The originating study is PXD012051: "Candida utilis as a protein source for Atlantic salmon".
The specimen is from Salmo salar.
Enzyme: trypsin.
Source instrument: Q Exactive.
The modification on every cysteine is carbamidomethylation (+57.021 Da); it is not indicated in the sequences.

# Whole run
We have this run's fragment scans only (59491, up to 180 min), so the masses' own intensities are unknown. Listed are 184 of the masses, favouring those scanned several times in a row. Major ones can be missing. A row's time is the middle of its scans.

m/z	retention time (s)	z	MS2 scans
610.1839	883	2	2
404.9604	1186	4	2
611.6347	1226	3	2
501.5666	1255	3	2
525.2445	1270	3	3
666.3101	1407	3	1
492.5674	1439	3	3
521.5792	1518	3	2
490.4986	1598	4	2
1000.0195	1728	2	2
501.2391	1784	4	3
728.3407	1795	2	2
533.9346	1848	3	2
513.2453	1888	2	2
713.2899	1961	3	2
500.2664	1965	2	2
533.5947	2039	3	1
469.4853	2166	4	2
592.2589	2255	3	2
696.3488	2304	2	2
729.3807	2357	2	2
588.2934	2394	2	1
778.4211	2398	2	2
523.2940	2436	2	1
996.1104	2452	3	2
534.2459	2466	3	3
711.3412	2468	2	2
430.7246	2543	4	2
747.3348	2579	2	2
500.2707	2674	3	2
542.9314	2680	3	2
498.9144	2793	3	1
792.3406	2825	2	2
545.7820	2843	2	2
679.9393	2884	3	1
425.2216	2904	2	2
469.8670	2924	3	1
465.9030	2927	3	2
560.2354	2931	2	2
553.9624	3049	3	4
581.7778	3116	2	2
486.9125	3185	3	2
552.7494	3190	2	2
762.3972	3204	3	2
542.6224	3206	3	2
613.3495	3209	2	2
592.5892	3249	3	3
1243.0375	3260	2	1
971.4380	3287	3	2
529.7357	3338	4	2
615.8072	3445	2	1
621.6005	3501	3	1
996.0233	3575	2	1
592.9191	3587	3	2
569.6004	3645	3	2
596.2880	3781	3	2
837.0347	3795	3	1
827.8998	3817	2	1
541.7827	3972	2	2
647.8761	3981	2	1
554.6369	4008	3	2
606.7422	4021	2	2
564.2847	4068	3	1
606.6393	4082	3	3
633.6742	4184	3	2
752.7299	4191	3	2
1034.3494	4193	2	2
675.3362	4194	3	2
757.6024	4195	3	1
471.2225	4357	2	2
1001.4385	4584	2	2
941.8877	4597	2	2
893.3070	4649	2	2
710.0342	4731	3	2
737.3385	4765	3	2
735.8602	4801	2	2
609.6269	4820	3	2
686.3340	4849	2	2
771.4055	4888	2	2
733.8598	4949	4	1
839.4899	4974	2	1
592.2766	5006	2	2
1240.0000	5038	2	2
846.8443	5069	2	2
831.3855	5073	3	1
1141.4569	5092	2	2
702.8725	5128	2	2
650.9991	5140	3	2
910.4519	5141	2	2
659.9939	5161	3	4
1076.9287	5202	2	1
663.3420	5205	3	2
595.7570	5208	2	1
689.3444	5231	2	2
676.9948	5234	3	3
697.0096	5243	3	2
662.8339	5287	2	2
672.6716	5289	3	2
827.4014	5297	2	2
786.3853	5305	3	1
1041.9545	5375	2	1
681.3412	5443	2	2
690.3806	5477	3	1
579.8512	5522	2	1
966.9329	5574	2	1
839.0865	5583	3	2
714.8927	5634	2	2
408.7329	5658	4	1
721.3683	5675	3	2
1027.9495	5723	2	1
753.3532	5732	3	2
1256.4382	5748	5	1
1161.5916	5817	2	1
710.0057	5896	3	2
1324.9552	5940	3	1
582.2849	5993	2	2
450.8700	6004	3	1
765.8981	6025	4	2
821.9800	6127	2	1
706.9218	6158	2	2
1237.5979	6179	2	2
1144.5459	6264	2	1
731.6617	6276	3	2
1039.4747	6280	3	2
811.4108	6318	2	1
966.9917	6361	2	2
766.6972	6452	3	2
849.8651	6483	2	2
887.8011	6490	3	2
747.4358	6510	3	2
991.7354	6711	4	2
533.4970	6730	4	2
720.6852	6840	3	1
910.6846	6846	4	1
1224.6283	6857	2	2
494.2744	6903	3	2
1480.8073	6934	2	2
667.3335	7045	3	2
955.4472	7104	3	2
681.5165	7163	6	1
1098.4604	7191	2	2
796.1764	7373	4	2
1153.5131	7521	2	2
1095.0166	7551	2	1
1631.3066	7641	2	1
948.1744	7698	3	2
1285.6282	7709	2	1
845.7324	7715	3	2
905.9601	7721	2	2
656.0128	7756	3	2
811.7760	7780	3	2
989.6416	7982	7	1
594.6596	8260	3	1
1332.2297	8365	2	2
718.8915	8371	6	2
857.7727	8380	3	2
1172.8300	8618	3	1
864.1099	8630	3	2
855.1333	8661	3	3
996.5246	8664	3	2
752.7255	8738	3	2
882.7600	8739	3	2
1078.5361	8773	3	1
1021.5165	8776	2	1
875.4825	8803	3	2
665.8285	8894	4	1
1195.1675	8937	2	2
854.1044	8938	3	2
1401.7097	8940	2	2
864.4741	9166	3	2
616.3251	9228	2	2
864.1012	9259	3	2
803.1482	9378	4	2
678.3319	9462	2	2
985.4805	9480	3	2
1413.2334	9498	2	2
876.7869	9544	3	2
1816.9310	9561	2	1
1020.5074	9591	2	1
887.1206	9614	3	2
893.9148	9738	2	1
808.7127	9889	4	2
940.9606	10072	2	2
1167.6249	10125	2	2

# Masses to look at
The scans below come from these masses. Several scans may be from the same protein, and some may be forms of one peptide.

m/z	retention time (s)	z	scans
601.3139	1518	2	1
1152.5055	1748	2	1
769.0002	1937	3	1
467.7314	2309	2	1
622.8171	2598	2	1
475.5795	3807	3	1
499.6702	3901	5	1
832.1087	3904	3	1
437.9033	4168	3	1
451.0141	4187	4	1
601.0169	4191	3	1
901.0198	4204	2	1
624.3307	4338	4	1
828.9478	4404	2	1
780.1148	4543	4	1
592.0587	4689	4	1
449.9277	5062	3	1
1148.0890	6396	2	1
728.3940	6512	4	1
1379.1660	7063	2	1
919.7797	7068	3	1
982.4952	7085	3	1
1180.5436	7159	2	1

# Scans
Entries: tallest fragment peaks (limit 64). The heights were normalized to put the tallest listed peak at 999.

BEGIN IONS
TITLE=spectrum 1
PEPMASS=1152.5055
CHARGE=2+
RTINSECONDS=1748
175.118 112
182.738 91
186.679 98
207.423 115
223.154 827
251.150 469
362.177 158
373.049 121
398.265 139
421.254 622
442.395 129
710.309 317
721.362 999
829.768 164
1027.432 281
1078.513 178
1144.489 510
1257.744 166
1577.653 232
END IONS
First choice: HIEQSDQGCGGGGGKDNADVFR
Reliability: 0.90
Runners-up: none close
Labelled peaks: 175.118 [y1+], 421.254 [y3+], 721.362 [y6+], 1078.513 [y10+], 1027.432 [y20++], 251.150 [b2+], 710.309 [b6+], 1577.653 [y16-NH3+], 362.177 [b3-H2O+], 223.154 [a2+]

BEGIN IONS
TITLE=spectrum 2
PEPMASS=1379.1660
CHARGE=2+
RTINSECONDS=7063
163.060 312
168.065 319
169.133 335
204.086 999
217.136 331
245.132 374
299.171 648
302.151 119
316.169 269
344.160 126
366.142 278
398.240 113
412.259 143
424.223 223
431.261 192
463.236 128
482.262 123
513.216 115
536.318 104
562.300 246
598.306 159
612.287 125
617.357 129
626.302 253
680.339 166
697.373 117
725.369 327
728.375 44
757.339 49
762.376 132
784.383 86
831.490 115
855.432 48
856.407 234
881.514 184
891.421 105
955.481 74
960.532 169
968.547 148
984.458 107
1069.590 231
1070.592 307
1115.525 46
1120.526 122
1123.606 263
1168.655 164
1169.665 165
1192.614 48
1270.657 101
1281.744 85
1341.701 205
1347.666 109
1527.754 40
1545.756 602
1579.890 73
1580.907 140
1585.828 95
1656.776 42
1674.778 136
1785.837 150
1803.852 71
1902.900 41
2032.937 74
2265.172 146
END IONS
First choice: FLYMAVMVQEPTGGITQEAEMANVK
Reliability: 0.99
Runners-up: none close
Labelled peaks: 431.261 [y4+], 562.300 [y5+], 762.376 [y7+], 891.421 [y8+], 1120.526 [y10+], 1347.666 [y13+], 1545.756 [y15+], 1674.778 [y16+], 2032.937 [y19+], 424.223 [b3+], 626.302 [b5+], 725.369 [b6+], 856.407 [b7+], 955.481 [b8+], 1527.754 [y15-H2O+], 1656.776 [y16-H2O+], 1785.837 [y17-NH3+], 598.306 [a5+], 697.373 [a6+], 302.151 [int MAV]

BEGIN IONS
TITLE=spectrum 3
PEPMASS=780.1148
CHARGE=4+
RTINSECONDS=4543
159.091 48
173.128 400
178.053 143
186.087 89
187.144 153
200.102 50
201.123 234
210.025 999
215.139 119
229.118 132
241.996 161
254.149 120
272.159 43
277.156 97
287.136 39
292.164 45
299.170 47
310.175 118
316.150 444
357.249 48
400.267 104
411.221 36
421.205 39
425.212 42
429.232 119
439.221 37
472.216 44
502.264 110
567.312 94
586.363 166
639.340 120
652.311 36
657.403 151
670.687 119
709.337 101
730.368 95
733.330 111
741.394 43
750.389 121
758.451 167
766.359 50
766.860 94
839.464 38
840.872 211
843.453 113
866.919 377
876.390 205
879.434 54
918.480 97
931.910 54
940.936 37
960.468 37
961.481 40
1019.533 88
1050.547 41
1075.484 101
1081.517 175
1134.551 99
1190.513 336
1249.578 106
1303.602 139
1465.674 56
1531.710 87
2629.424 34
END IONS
First choice: LTGLTFMTNAN[+0.9840]AQASQSEDDTCTASVRPK via the M+2 peak
Reliability: 0.55
Runners-up: LTGLTFMTNANAQ[+0.9840]ASQSEDDTCTASVRPK via the M+2 peak 0.15; LTGLTFMTN[+0.9840]ANAQASQSEDDTCTASVRPK via the M+2 peak 0.10; LTGLTFMTNANAQASQSEDDTCTASVRPK via the M+3 peak 0.10
Deamidation and a 13C precursor both add about 1 Da.
Labelled peaks (top candidate): 400.267 [y3+], 586.363 [y5+], 657.403 [y6+], 758.451 [y7+], 918.480 [y8+], 1019.533 [y9+], 1134.551 [y10+], 1249.578 [y11+], 1465.674 [y13+], 733.330 [y13++], 840.872 [y15++], 876.390 [y16++], 215.139 [b2+], 272.159 [b3+], 931.910 [y17-NH3++], 254.149 [b3-H2O+], 961.481 [b9-H2O+], 187.144 [a2+], 287.136 [int TNA]

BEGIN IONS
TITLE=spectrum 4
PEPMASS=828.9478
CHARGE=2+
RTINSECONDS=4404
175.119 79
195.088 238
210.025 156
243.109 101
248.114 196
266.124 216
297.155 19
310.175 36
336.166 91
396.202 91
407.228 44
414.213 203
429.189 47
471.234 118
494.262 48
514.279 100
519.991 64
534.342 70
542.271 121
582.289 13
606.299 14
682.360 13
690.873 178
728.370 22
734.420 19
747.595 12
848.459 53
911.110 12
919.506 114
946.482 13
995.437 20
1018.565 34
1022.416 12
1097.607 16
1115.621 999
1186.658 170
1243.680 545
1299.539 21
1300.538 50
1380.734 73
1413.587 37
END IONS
First choice: YIHGAPVANAEVFLR
Reliability: 0.99
Runners-up: none close
Labelled peaks: 175.119 [y1+], 534.342 [y4+], 734.420 [y6+], 848.459 [y7+], 919.506 [y8+], 1018.565 [y9+], 1115.621 [y10+], 1186.658 [y11+], 1243.680 [y12+], 1380.734 [y13+], 690.873 [y13++], 414.213 [b3+], 471.234 [b4+], 542.271 [b5+], 1097.607 [y10-H2O+], 682.360 [y13-NH3++], 396.202 [b3-H2O+], 514.279 [a5+], 195.088 [int HG], 266.124 [int HGA], 582.289 [int PVANAE]

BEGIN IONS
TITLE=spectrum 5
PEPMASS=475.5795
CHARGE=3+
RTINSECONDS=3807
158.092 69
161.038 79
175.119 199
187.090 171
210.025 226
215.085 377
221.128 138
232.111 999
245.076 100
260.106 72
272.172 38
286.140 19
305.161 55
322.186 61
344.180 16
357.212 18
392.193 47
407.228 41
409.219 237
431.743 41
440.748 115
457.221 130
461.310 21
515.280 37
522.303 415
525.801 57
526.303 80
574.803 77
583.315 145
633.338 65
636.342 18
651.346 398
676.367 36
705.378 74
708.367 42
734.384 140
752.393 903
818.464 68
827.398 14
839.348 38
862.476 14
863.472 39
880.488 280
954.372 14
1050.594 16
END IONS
First choice: CVN[+0.9840]GLKTELSFR
Reliability: 0.90
Runners-up: none close
Labelled peaks: 175.119 [y1+], 322.186 [y2+], 409.219 [y3+], 522.303 [y4+], 651.346 [y5+], 752.393 [y6+], 880.488 [y7+], 440.748 [y7++], 1050.594 [y9+], 525.801 [y9++], 583.315 [y10++], 260.106 [b2+], 158.092 [y1-NH3+], 305.161 [y2-NH3+], 392.193 [y3-NH3+], 633.338 [y5-H2O+], 734.384 [y6-H2O+], 862.476 [y7-H2O+], 431.743 [y7-H2O++], 574.803 [y10-NH3++], 232.111 [a2+], 286.140 [int N[+0.9840]GL], 344.180 [int TEL]

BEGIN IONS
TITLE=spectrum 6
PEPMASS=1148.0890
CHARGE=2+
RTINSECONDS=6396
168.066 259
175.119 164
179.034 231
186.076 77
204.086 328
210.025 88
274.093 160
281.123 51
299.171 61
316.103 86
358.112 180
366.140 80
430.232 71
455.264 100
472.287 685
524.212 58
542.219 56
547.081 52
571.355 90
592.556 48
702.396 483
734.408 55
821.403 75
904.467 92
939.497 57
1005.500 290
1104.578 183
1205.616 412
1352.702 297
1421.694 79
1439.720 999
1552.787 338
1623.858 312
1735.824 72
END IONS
First choice: LQGTGSQAISFTVTSDMVPSIR
Reliability: 0.99
Runners-up: none close
Labelled peaks: 175.119 [y1+], 472.287 [y4+], 571.355 [y5+], 702.396 [y6+], 904.467 [y8+], 1005.500 [y9+], 1104.578 [y10+], 1205.616 [y11+], 1352.702 [y12+], 1439.720 [y13+], 1552.787 [y14+], 1623.858 [y15+], 299.171 [b3+], 455.264 [y4-NH3+], 1421.694 [y13-H2O+]

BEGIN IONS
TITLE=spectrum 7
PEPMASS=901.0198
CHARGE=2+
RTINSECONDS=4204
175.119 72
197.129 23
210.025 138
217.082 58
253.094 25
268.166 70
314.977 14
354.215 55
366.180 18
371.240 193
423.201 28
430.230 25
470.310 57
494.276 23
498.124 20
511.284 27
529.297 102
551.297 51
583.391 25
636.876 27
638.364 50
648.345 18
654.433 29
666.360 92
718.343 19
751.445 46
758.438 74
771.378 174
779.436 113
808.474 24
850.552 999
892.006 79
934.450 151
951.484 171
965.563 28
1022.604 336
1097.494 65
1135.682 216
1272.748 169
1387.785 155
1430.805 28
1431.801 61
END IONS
First choice: VSVKDHLGDPVALVPVR
Reliability: 0.99
Runners-up: none close
Labelled peaks: 175.119 [y1+], 371.240 [y3+], 470.310 [y4+], 583.391 [y5+], 654.433 [y6+], 850.552 [y8+], 965.563 [y9+], 1022.604 [y10+], 1135.682 [y11+], 1272.748 [y12+], 636.876 [y12++], 1387.785 [y13+], 758.438 [y14++], 529.297 [b5+], 666.360 [b6+], 779.436 [b7+], 951.484 [b9+], 1430.805 [b14+], 354.215 [y3-NH3+], 268.166 [b3-H2O+], 511.284 [b5-H2O+], 648.345 [b6-H2O+], 934.450 [b9-NH3+], 638.364 [a6+], 751.445 [a7+], 892.006 [parent-H2O++], 197.129 [int PV], 253.094 [int DH], 366.180 [int DHL], 423.201 [int DHLG], 430.230 [int SVKD], 494.276 [int KDHL]

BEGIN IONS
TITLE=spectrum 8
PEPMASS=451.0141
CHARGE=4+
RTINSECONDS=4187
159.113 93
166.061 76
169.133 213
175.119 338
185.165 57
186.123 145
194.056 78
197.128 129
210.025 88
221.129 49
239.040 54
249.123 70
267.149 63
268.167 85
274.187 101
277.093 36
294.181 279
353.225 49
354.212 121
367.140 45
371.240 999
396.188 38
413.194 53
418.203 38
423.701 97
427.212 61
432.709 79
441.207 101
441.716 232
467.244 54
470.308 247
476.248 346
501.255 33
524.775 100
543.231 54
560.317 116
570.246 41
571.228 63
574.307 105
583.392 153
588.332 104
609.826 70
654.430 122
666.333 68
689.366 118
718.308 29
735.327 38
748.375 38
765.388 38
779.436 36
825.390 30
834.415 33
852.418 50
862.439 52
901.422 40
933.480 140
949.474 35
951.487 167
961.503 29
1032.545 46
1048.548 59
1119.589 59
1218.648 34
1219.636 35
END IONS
Same neutral mass as scan 7, at another charge and at about the same time. Shared peaks include scan 7's b7+, b9+, y1+, y3+, y4+, y5+ and y6+.
First choice: VSVKDHLGDPVALVPVR
Reliability: 0.99
Runners-up: none close
Labelled peaks: 175.119 [y1+], 274.187 [y2+], 371.240 [y3+], 186.123 [y3++], 470.308 [y4+], 583.392 [y5+], 654.430 [y6+], 779.436 [b7+], 951.487 [b9+], 476.248 [b9++], 1048.548 [b10+], 524.775 [b10++], 574.307 [b11++], 1218.648 [b12+], 609.826 [b12++], 354.212 [y3-NH3+], 268.167 [b3-H2O+], 933.480 [b9-H2O+], 467.244 [b9-H2O++], 159.113 [a2+], 169.133 [int PV-CO], 197.128 [int PV]

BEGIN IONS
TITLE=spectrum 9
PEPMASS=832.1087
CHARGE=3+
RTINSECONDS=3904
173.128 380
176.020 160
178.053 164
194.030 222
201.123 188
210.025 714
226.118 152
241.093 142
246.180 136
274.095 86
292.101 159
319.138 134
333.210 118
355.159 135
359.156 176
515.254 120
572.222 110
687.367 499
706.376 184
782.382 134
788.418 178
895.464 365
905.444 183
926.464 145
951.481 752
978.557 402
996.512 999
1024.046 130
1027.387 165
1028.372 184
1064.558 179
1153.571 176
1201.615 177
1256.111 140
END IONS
First choice: KNGFLFIQTDKHIYTPEQSVK via the M+1 peak
Reliability: 0.80
Runners-up: KN[+0.9840]GFLFIQTDKHIYTPEQSVK 0.05
Deamidation and a 13C precursor both add about 1 Da.
Labelled peaks (top candidate): 246.180 [y2+], 333.210 [y3+], 687.367 [y6+], 788.418 [y7+], 951.481 [y8+], 1064.558 [y9+], 1201.615 [y10+], 1024.046 [y17++], 226.118 [b2-NH3+], 706.376 [b12-H2O++], 895.464 [b15-NH3++], 319.138 [int NGF], 355.159 [int PEQ]

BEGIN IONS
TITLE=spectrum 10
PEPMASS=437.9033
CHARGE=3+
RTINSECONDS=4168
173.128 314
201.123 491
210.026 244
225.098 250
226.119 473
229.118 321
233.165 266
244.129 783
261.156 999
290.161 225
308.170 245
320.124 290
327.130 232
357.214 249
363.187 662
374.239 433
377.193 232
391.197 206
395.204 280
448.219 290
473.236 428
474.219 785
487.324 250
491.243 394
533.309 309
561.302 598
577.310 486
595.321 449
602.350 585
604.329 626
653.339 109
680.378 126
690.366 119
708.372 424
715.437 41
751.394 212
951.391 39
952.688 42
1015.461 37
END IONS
First choice: KN[+0.9840]GFLFIQTDK
Reliability: 0.80
Runners-up: none close
Labelled peaks: 363.187 [y3+], 491.243 [y4+], 604.329 [y5+], 751.394 [y6+], 395.204 [y10+++], 244.129 [b2+], 448.219 [b4+], 561.302 [b5+], 708.372 [b6+], 473.236 [y4-H2O+], 474.219 [y4-NH3+], 226.119 [b2-H2O+], 690.366 [b6-H2O+], 533.309 [a5+], 680.378 [a6+], 320.124 [int N[+0.9840]GF]

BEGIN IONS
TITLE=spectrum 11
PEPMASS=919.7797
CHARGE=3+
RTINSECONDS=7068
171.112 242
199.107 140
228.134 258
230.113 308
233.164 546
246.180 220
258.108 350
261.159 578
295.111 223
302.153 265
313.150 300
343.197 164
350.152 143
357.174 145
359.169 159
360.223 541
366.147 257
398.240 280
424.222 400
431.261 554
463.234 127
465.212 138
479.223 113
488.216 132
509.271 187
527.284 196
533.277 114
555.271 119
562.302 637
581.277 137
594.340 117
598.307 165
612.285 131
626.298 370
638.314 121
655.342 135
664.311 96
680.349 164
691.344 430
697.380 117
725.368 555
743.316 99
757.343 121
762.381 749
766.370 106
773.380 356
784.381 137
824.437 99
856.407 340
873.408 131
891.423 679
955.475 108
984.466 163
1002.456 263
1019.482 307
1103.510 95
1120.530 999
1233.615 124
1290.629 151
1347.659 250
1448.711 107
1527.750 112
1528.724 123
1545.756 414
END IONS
The same neutral mass as scan 2, at another charge and at about the same time. Recurring here: that scan's b8+, y4+, y5+, y7+, y8+, y10+, y13+ and y15+.
First choice: FLYMAVMVQEPTGGITQEAEMANVK
Reliability: 0.99
Runners-up: none close
Labelled peaks: 246.180 [y2+], 360.223 [y3+], 431.261 [y4+], 562.302 [y5+], 691.344 [y6+], 762.381 [y7+], 891.423 [y8+], 1019.482 [y9+], 1120.530 [y10+], 1233.615 [y11+], 1290.629 [y12+], 1347.659 [y13+], 1448.711 [y14+], 1545.756 [y15+], 773.380 [y15++], 261.159 [b2+], 424.222 [b3+], 626.298 [b5+], 725.368 [b6+], 856.407 [b7+], 955.475 [b8+], 343.197 [y3-NH3+], 873.408 [y8-H2O+], 1002.456 [y9-NH3+], 1103.510 [y10-NH3+], 1527.750 [y15-H2O+], 1528.724 [y15-NH3+], 233.164 [a2+], 598.307 [a5+], 171.112 [int AV], 199.107 [int PT], 228.134 [int VQ], 230.113 [int TQ], 258.108 [int QE], 295.111 [int YM], 302.153 [int MAV], 313.150 [int PTGG], 357.174 [int VQE], 366.147 [int YMA], 488.216 [int MVQE], 527.284 [int PTGGIT]

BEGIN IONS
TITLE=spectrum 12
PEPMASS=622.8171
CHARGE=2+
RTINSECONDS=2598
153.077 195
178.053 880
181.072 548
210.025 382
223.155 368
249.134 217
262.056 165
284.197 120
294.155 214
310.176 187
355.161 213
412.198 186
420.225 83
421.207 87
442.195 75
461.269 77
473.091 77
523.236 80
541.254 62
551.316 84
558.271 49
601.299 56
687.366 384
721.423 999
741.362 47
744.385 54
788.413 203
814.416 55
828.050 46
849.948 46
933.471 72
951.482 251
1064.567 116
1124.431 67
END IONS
First choice: [+43.0058]-HIYTPEQSVK
Reliability: 0.90
Runners-up: none close
Labelled peaks: 461.269 [y4+], 687.366 [y6+], 788.413 [y7+], 951.482 [y8+], 1064.567 [y9+], 181.072 [b1+], 294.155 [b2+], 558.271 [b4+], 933.471 [y8-H2O+], 541.254 [b9-NH3++], 153.077 [a1+], 355.161 [int PEQ], 442.195 [int PEQS]

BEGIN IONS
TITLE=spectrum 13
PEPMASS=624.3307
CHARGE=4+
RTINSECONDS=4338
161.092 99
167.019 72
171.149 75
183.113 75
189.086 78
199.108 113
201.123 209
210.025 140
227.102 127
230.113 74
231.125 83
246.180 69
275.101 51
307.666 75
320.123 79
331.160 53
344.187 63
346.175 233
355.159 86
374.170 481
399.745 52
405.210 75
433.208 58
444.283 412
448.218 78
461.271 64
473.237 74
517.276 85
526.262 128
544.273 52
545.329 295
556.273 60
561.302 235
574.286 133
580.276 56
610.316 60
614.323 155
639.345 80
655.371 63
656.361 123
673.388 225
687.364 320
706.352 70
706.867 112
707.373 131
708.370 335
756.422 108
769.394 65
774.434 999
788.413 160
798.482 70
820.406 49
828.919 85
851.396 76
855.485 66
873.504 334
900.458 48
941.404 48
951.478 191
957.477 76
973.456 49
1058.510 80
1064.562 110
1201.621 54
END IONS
Against scan 12, this peptide measures about 1249.67 Da heavier. The peaks in common include that scan's y4+, y6+, y7+, y8+ and y9+.
First choice: KN[+0.9840]GFLFIQTDKHIYTPEQSVK
Reliability: 0.95
Runners-up: none close
Labelled peaks: 246.180 [y2+], 461.271 [y4+], 687.364 [y6+], 344.187 [y6++], 788.413 [y7+], 951.478 [y8+], 1064.562 [y9+], 1201.621 [y10+], 448.218 [b4+], 561.302 [b5+], 708.370 [b6+], 656.361 [y11-H2O++], 828.919 [y14-NH3++], 227.102 [b2-NH3+], 544.273 [b5-NH3+], 346.175 [b6-NH3++], 517.276 [b9-NH3++], 706.867 [b12-H2O++], 320.123 [int N[+0.9840]GF], 355.159 [int PEQ], 433.208 [int N[+0.9840]GFL], 473.237 [int QTDK], 707.373 [b12-H2O++ M+1]

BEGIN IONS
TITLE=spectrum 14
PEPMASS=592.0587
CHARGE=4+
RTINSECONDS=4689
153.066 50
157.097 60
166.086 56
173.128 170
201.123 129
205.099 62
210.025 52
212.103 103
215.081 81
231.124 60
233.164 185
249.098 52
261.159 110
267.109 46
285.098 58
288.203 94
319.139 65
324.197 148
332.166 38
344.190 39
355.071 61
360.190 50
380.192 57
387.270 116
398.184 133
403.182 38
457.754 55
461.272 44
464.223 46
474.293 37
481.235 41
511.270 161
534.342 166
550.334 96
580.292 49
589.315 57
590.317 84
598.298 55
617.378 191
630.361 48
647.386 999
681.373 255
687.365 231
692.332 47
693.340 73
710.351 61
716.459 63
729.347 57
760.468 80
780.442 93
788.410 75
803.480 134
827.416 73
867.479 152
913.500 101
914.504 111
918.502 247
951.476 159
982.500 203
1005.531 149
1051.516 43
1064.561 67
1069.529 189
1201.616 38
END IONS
Against scan 13, the neutral mass is about 129.09 Da lighter. Shared peaks include that scan's y4+, y6+, y6++, y7+, y8+, y9+ and y10+. Shifted by that mass: scan 13's b4+ to 319.139 (b3+ here).
First choice: NGFLFIQTDKHIYTPEQSVK
Reliability: 0.90
Runners-up: none close
Labelled peaks: 461.272 [y4+], 590.317 [y5+], 687.365 [y6+], 344.190 [y6++], 788.410 [y7+], 951.476 [y8+], 1064.561 [y9+], 1201.616 [y10+], 319.139 [b3+], 1051.516 [b18-H2O++]

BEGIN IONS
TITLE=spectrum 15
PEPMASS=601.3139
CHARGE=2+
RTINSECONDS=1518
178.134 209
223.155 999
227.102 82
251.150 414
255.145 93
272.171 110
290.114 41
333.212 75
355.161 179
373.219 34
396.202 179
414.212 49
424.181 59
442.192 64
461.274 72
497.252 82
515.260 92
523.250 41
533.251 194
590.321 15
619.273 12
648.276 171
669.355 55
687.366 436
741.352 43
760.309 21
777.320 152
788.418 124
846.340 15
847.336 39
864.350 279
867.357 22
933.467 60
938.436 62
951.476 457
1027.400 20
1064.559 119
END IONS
Compared with scan 12, this peptide measures about 43.01 Da lighter. Recurring here: that scan's y4+, y6+, y7+, y8+ and y9+. Moved by the same mass: that scan's b2+ to 251.150, b4+ to 515.260.
First choice: HIYTPEQSVK
Reliability: 0.99
Runners-up: none close
Labelled peaks: 333.212 [y3+], 461.274 [y4+], 687.366 [y6+], 788.418 [y7+], 951.476 [y8+], 1064.559 [y9+], 251.150 [b2+], 414.212 [b3+], 515.260 [b4+], 741.352 [b6+], 669.355 [y6-H2O+], 933.467 [y8-H2O+], 396.202 [b3-H2O+], 497.252 [b4-H2O+], 938.436 [b8-H2O+], 223.155 [a2+], 227.102 [int PE], 355.161 [int PEQ], 442.192 [int PEQS]
Likely co-fragmented peptide: GDYSEDCTPR/2 at m/z 600.24, with 272.171 [y2+], 373.219 [y3+], 533.251 [y4+], 648.276 [y5+], 777.320 [y6+], 864.350 [y7+]

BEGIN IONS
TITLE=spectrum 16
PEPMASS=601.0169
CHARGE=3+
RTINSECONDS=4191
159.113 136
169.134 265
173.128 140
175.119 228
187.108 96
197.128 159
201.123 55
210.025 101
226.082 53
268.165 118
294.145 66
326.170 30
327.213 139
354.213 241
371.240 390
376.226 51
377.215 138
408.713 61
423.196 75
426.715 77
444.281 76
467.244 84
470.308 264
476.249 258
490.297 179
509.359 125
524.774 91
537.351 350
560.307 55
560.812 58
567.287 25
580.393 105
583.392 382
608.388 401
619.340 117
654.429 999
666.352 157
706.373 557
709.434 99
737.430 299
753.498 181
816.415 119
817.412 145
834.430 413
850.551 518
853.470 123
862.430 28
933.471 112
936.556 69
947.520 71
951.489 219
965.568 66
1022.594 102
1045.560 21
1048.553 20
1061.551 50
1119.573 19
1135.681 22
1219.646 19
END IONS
Same neutral mass as scan 8, at another charge and at about the same time. The peaks in common include scan 8's b9+, b9++, b10++, y1+, y3+, y4+, y5+ and y6+.
First choice: VSVKDHLGDPVALVPVR
Reliability: 0.99
Runners-up: none close
Labelled peaks: 175.119 [y1+], 371.240 [y3+], 470.308 [y4+], 583.392 [y5+], 654.429 [y6+], 753.498 [y7+], 850.551 [y8+], 965.568 [y9+], 1022.594 [y10+], 1135.681 [y11+], 187.108 [b2+], 666.352 [b6+], 951.489 [b9+], 476.249 [b9++], 524.774 [b10++], 354.213 [y3-NH3+], 268.165 [b3-H2O+], 933.471 [b9-H2O+], 467.244 [b9-H2O++], 159.113 [a2+], 169.134 [int PV-CO], 197.128 [int PV], 423.196 [int DHLG]
Likely co-fragmented peptide: RVAPLAENLQSELTTR/3 at m/z 600.00, with 327.213 [b3+], 377.215 [y3+], 490.297 [y4+], 537.351 [b5+], 608.388 [b6+], 619.340 [y5+], 706.373 [y6+], 737.430 [b7+], 834.430 [y7+], 947.520 [y8+], 1061.551 [y9+]

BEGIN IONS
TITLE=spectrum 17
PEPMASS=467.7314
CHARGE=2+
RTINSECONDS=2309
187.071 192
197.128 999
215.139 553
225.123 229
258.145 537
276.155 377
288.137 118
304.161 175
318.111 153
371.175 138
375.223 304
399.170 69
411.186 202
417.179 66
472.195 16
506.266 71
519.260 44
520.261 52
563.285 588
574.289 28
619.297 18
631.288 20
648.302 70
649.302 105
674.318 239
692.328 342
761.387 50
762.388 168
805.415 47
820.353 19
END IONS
First choice: ELEGMVEK
Reliability: 0.99
Runners-up: none close
Labelled peaks: 276.155 [y2+], 375.223 [y3+], 506.266 [y4+], 563.285 [y5+], 692.328 [y6+], 805.415 [y7+], 258.145 [y2-H2O+], 674.318 [y6-H2O+], 225.123 [b2-H2O+], 411.186 [b4-H2O+], 215.139 [a2+], 187.071 [int EG], 288.137 [int GMV], 318.111 [int EGM], 417.179 [int EGMV]

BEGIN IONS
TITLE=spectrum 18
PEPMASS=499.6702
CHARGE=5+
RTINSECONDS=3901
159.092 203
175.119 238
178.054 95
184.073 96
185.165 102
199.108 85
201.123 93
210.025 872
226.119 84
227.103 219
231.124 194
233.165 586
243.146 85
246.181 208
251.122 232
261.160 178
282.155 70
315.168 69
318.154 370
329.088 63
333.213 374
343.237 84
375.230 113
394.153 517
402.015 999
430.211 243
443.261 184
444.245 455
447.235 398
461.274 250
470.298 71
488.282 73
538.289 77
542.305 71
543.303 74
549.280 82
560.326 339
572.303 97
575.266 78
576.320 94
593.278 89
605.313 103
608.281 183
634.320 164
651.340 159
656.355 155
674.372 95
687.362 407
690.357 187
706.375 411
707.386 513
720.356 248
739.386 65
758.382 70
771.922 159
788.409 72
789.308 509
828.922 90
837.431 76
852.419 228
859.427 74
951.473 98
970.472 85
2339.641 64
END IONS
First choice: KNGFLFIQTDKHIYTPEQSVK via the M+1 peak
Reliability: 0.99
Runners-up: none close
Labelled peaks: 246.181 [y2+], 333.213 [y3+], 461.274 [y4+], 687.362 [y6+], 788.409 [y7+], 951.473 [y8+], 837.431 [y14++], 243.146 [b2+], 447.235 [b4+], 560.326 [b5+], 707.386 [b6+], 771.922 [b13++], 443.261 [y4-H2O+], 444.245 [y4-NH3+], 572.303 [y5-H2O+], 656.355 [y11-H2O++], 828.922 [y14-NH3++], 226.119 [b2-NH3+], 282.155 [b3-H2O+], 430.211 [b4-NH3+], 542.305 [b5-H2O+], 543.303 [b5-NH3+], 690.357 [b6-NH3+], 706.375 [b12-H2O++], 315.168 [int QSV]

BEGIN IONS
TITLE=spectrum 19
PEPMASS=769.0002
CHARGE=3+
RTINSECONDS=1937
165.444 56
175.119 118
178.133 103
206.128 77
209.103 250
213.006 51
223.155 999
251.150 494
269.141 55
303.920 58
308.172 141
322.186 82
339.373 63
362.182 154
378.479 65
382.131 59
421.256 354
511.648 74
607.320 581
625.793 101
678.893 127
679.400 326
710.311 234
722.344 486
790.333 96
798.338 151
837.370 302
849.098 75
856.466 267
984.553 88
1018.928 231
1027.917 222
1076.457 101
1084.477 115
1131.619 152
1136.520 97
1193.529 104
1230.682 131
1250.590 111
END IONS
Compared with scan 1, this peptide measures about 0.98 Da heavier. The peaks in common include scan 1's b2+, b6+, y1+ and y3+. Shifted by that mass, divided by the ion's charge: that scan's y6+ to 722.344, y20++ to 1027.917.
First choice: HIEQSDQGCGGGGGKDN[+0.9840]ADVFR
Reliability: 0.99
Runners-up: none close
Labelled peaks: 175.119 [y1+], 322.186 [y2+], 421.256 [y3+], 607.320 [y5+], 722.344 [y6+], 837.370 [y7+], 1136.520 [y11+], 1250.590 [y13+], 625.793 [y13++], 798.338 [y16++], 1027.917 [y20++], 1084.477 [y21++], 251.150 [b2+], 710.311 [b6+], 1018.928 [y20-H2O++], 362.182 [b3-H2O+], 223.155 [a2+]

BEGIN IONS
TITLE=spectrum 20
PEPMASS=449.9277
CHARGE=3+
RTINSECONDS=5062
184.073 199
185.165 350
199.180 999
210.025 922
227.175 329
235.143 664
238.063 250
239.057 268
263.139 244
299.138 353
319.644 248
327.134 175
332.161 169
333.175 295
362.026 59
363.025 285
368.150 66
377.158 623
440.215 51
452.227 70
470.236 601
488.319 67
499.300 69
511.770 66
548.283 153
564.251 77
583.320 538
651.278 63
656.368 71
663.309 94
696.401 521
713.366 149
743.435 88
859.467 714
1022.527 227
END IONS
First choice: LLVYYILHGEK
Reliability: 0.99
Runners-up: none close
Labelled peaks: 333.175 [y3+], 470.236 [y4+], 583.320 [y5+], 696.401 [y6+], 859.467 [y7+], 1022.527 [y8+], 511.770 [y8++], 227.175 [b2+], 452.227 [y4-H2O+], 499.300 [b8-H2O++], 199.180 [a2+], 235.143 [int VY-CO], 263.139 [int VY], 299.138 [int YY-CO], 327.134 [int YY], 440.215 [int YYI]

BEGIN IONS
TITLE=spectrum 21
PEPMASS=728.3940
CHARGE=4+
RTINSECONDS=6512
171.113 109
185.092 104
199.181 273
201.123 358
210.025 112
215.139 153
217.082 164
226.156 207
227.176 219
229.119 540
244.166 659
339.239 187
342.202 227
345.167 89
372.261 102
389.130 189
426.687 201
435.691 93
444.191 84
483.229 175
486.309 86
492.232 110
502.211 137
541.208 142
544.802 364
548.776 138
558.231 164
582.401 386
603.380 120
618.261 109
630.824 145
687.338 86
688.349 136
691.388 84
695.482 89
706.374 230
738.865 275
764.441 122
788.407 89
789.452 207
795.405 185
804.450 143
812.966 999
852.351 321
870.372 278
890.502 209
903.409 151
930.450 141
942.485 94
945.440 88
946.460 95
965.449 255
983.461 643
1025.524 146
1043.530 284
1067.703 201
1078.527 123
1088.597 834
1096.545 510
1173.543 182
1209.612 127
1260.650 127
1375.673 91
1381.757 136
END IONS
First choice: VEIVDMTDVNGIPSMQNPFKIPLKPK
Reliability: 0.90
Runners-up: none close
Labelled peaks: 244.166 [y2+], 372.261 [y3+], 582.401 [y5+], 695.482 [y6+], 1067.703 [y9+], 764.441 [y13++], 812.966 [y14++], 229.119 [b2+], 342.202 [b3+], 687.338 [b6+], 903.409 [b8+], 1173.543 [b11+], 226.156 [y2-H2O+], 804.450 [y14-NH3++], 201.123 [a2+], 339.239 [int KIP], 444.191 [int PSMQ], 486.309 [int PFKI], 558.231 [int PSMQN]
Likely co-fragmented peptide: HPQEGSFSLLILLTDGDPTTGETNLKK/4 at m/z 728.63, with 603.380 [y5+], 789.452 [y7+], 870.372 [b8+], 983.461 [b9+], 1088.597 [y10+], 1096.545 [b10+], 1260.650 [y12+], 1375.673 [y13+]

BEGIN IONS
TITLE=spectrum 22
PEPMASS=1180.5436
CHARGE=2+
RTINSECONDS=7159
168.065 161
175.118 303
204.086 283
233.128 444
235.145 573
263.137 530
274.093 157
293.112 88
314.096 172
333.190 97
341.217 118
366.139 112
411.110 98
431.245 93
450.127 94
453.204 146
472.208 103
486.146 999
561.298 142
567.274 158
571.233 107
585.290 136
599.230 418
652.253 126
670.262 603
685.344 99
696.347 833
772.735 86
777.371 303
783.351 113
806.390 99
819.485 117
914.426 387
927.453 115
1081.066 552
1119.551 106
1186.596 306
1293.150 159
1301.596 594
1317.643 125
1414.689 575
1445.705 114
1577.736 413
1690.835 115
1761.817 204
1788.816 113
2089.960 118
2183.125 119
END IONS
First choice: TN[-17.0265]DDGIALYICNLHSEVESAR
Reliability: 0.70
Runners-up: none close
Labelled peaks: 175.118 [y1+], 333.190 [y3+], 561.298 [y5+], 777.371 [y7+], 914.426 [y8+], 1301.596 [y11+], 1414.689 [y12+], 1577.736 [y13+], 1690.835 [y14+], 314.096 [b3+], 486.146 [b5+], 599.230 [b6+], 670.262 [b7+], 783.351 [b8+], 411.110 [b4-H2O+], 652.253 [b7-H2O+], 571.233 [a6+]

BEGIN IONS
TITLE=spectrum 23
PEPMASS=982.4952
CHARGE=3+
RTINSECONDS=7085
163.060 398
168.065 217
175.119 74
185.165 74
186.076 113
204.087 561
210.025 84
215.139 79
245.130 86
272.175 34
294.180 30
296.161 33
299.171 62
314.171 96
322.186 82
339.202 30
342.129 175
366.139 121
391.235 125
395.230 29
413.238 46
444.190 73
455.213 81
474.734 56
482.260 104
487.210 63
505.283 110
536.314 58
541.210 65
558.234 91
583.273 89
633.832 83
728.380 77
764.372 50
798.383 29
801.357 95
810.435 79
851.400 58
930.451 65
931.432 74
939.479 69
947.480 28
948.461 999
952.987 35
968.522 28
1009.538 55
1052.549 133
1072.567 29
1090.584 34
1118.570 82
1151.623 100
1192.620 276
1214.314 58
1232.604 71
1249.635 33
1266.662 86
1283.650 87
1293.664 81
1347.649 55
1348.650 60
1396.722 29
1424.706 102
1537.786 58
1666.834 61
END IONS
First choice: DPELQKVEIVDMTDVNGIPSMQNPFK via the M+1 peak
Reliability: 0.90
Runners-up: none close
Labelled peaks: 294.180 [y2+], 391.235 [y3+], 505.283 [y4+], 764.372 [y6+], 851.400 [y7+], 948.461 [y8+], 474.734 [y8++], 1118.570 [y10+], 1232.604 [y11+], 342.129 [b3+], 455.213 [b4+], 583.273 [b5+], 810.435 [b7+], 939.479 [b8+], 1052.549 [b9+], 1151.623 [b10+], 1266.662 [b11+], 633.832 [b11++], 930.451 [y8-H2O+], 931.432 [y8-NH3+], 1293.664 [y23-NH3++], 1249.635 [b11-NH3+], 798.383 [b14-H2O++], 245.130 [int PF], 444.190 [int PSMQ], 558.234 [int PSMQN]

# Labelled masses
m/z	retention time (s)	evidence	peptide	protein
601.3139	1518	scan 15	HIYTPEQSVK	Complement C5 isoform X1 (A0A1S3PRG9)
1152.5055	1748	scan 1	HIEQSDQGCGGGGGKDNADVFR	Complement C5 isoform X1 (A0A1S3PRG9)
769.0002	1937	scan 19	HIEQSDQGCGGGGGKDN[+0.9840]ADVFR	Complement C5 isoform X1 (A0A1S3PRG9)
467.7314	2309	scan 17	ELEGMVEK	Complement C5 isoform X1 (A0A1S3PRG9)
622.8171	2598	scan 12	[+43.0058]-HIYTPEQSVK	Complement C5 isoform X1 (A0A1S3PRG9)
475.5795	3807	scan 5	CVN[+0.9840]GLKTELSFR	Complement C5 isoform X1 (A0A1S3PRG9)
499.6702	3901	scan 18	KNGFLFIQTDKHIYTPEQSVK via the M+1 peak	Complement C5 isoform X1 (A0A1S3PRG9)
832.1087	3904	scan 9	KNGFLFIQTDKHIYTPEQSVK via the M+1 peak (uncertain)	Complement C5 isoform X1 (A0A1S3PRG9)
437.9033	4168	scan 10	KN[+0.9840]GFLFIQTDK (uncertain)	Complement C5 isoform X1 (A0A1S3PRG9), if the peptide is right
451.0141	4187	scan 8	VSVKDHLGDPVALVPVR	Complement C5 isoform X1 (A0A1S3PRG9)
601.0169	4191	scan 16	VSVKDHLGDPVALVPVR	Complement C5 isoform X1 (A0A1S3PRG9)
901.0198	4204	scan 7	VSVKDHLGDPVALVPVR	Complement C5 isoform X1 (A0A1S3PRG9)
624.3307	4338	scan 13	KN[+0.9840]GFLFIQTDKHIYTPEQSVK	Complement C5 isoform X1 (A0A1S3PRG9)
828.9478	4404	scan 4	YIHGAPVANAEVFLR	Complement C5 isoform X1 (A0A1S3PRG9)
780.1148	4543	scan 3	LTGLTFMTNAN[+0.9840]AQASQSEDDTCTASVRPK via the M+2 peak (uncertain)	Complement C5 isoform X1 (A0A1S3PRG9)
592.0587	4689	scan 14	NGFLFIQTDKHIYTPEQSVK	Complement C5 isoform X1 (A0A1S3PRG9)
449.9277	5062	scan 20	LLVYYILHGEK	Complement C5 isoform X1 (A0A1S3PRG9)
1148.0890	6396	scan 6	LQGTGSQAISFTVTSDMVPSIR	Complement C5 isoform X1 (A0A1S3PRG9)
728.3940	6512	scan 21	VEIVDMTDVNGIPSMQNPFKIPLKPK	Complement C5 isoform X1 (A0A1S3PRG9)
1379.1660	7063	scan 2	FLYMAVMVQEPTGGITQEAEMANVK	Complement C5 isoform X1 (A0A1S3PRG9)
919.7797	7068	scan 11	FLYMAVMVQEPTGGITQEAEMANVK	Complement C5 isoform X1 (A0A1S3PRG9)
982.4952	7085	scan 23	DPELQKVEIVDMTDVNGIPSMQNPFK via the M+1 peak	Complement C5 isoform X1 (A0A1S3PRG9)
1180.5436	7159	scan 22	TN[-17.0265]DDGIALYICNLHSEVESAR (uncertain)	Complement C5 isoform X1 (A0A1S3PRG9), if the peptide is right

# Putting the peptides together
- Scans 1, 2, 3, 4, 5, 6, 7, 8, 9, 11, 12, 13, 14, 15, 16, 17, 18, 19, 20, 21 and 23: 14 peptides of Complement C5 isoform X1 (c5, A0A1S3PRG9). These scans cover residues 121-141, 164-195, 254-268, 312-344, 371-387, 522-554, 571-582 and 630-680 of its 1692 residues. Scans 10 and 22 may belong here too.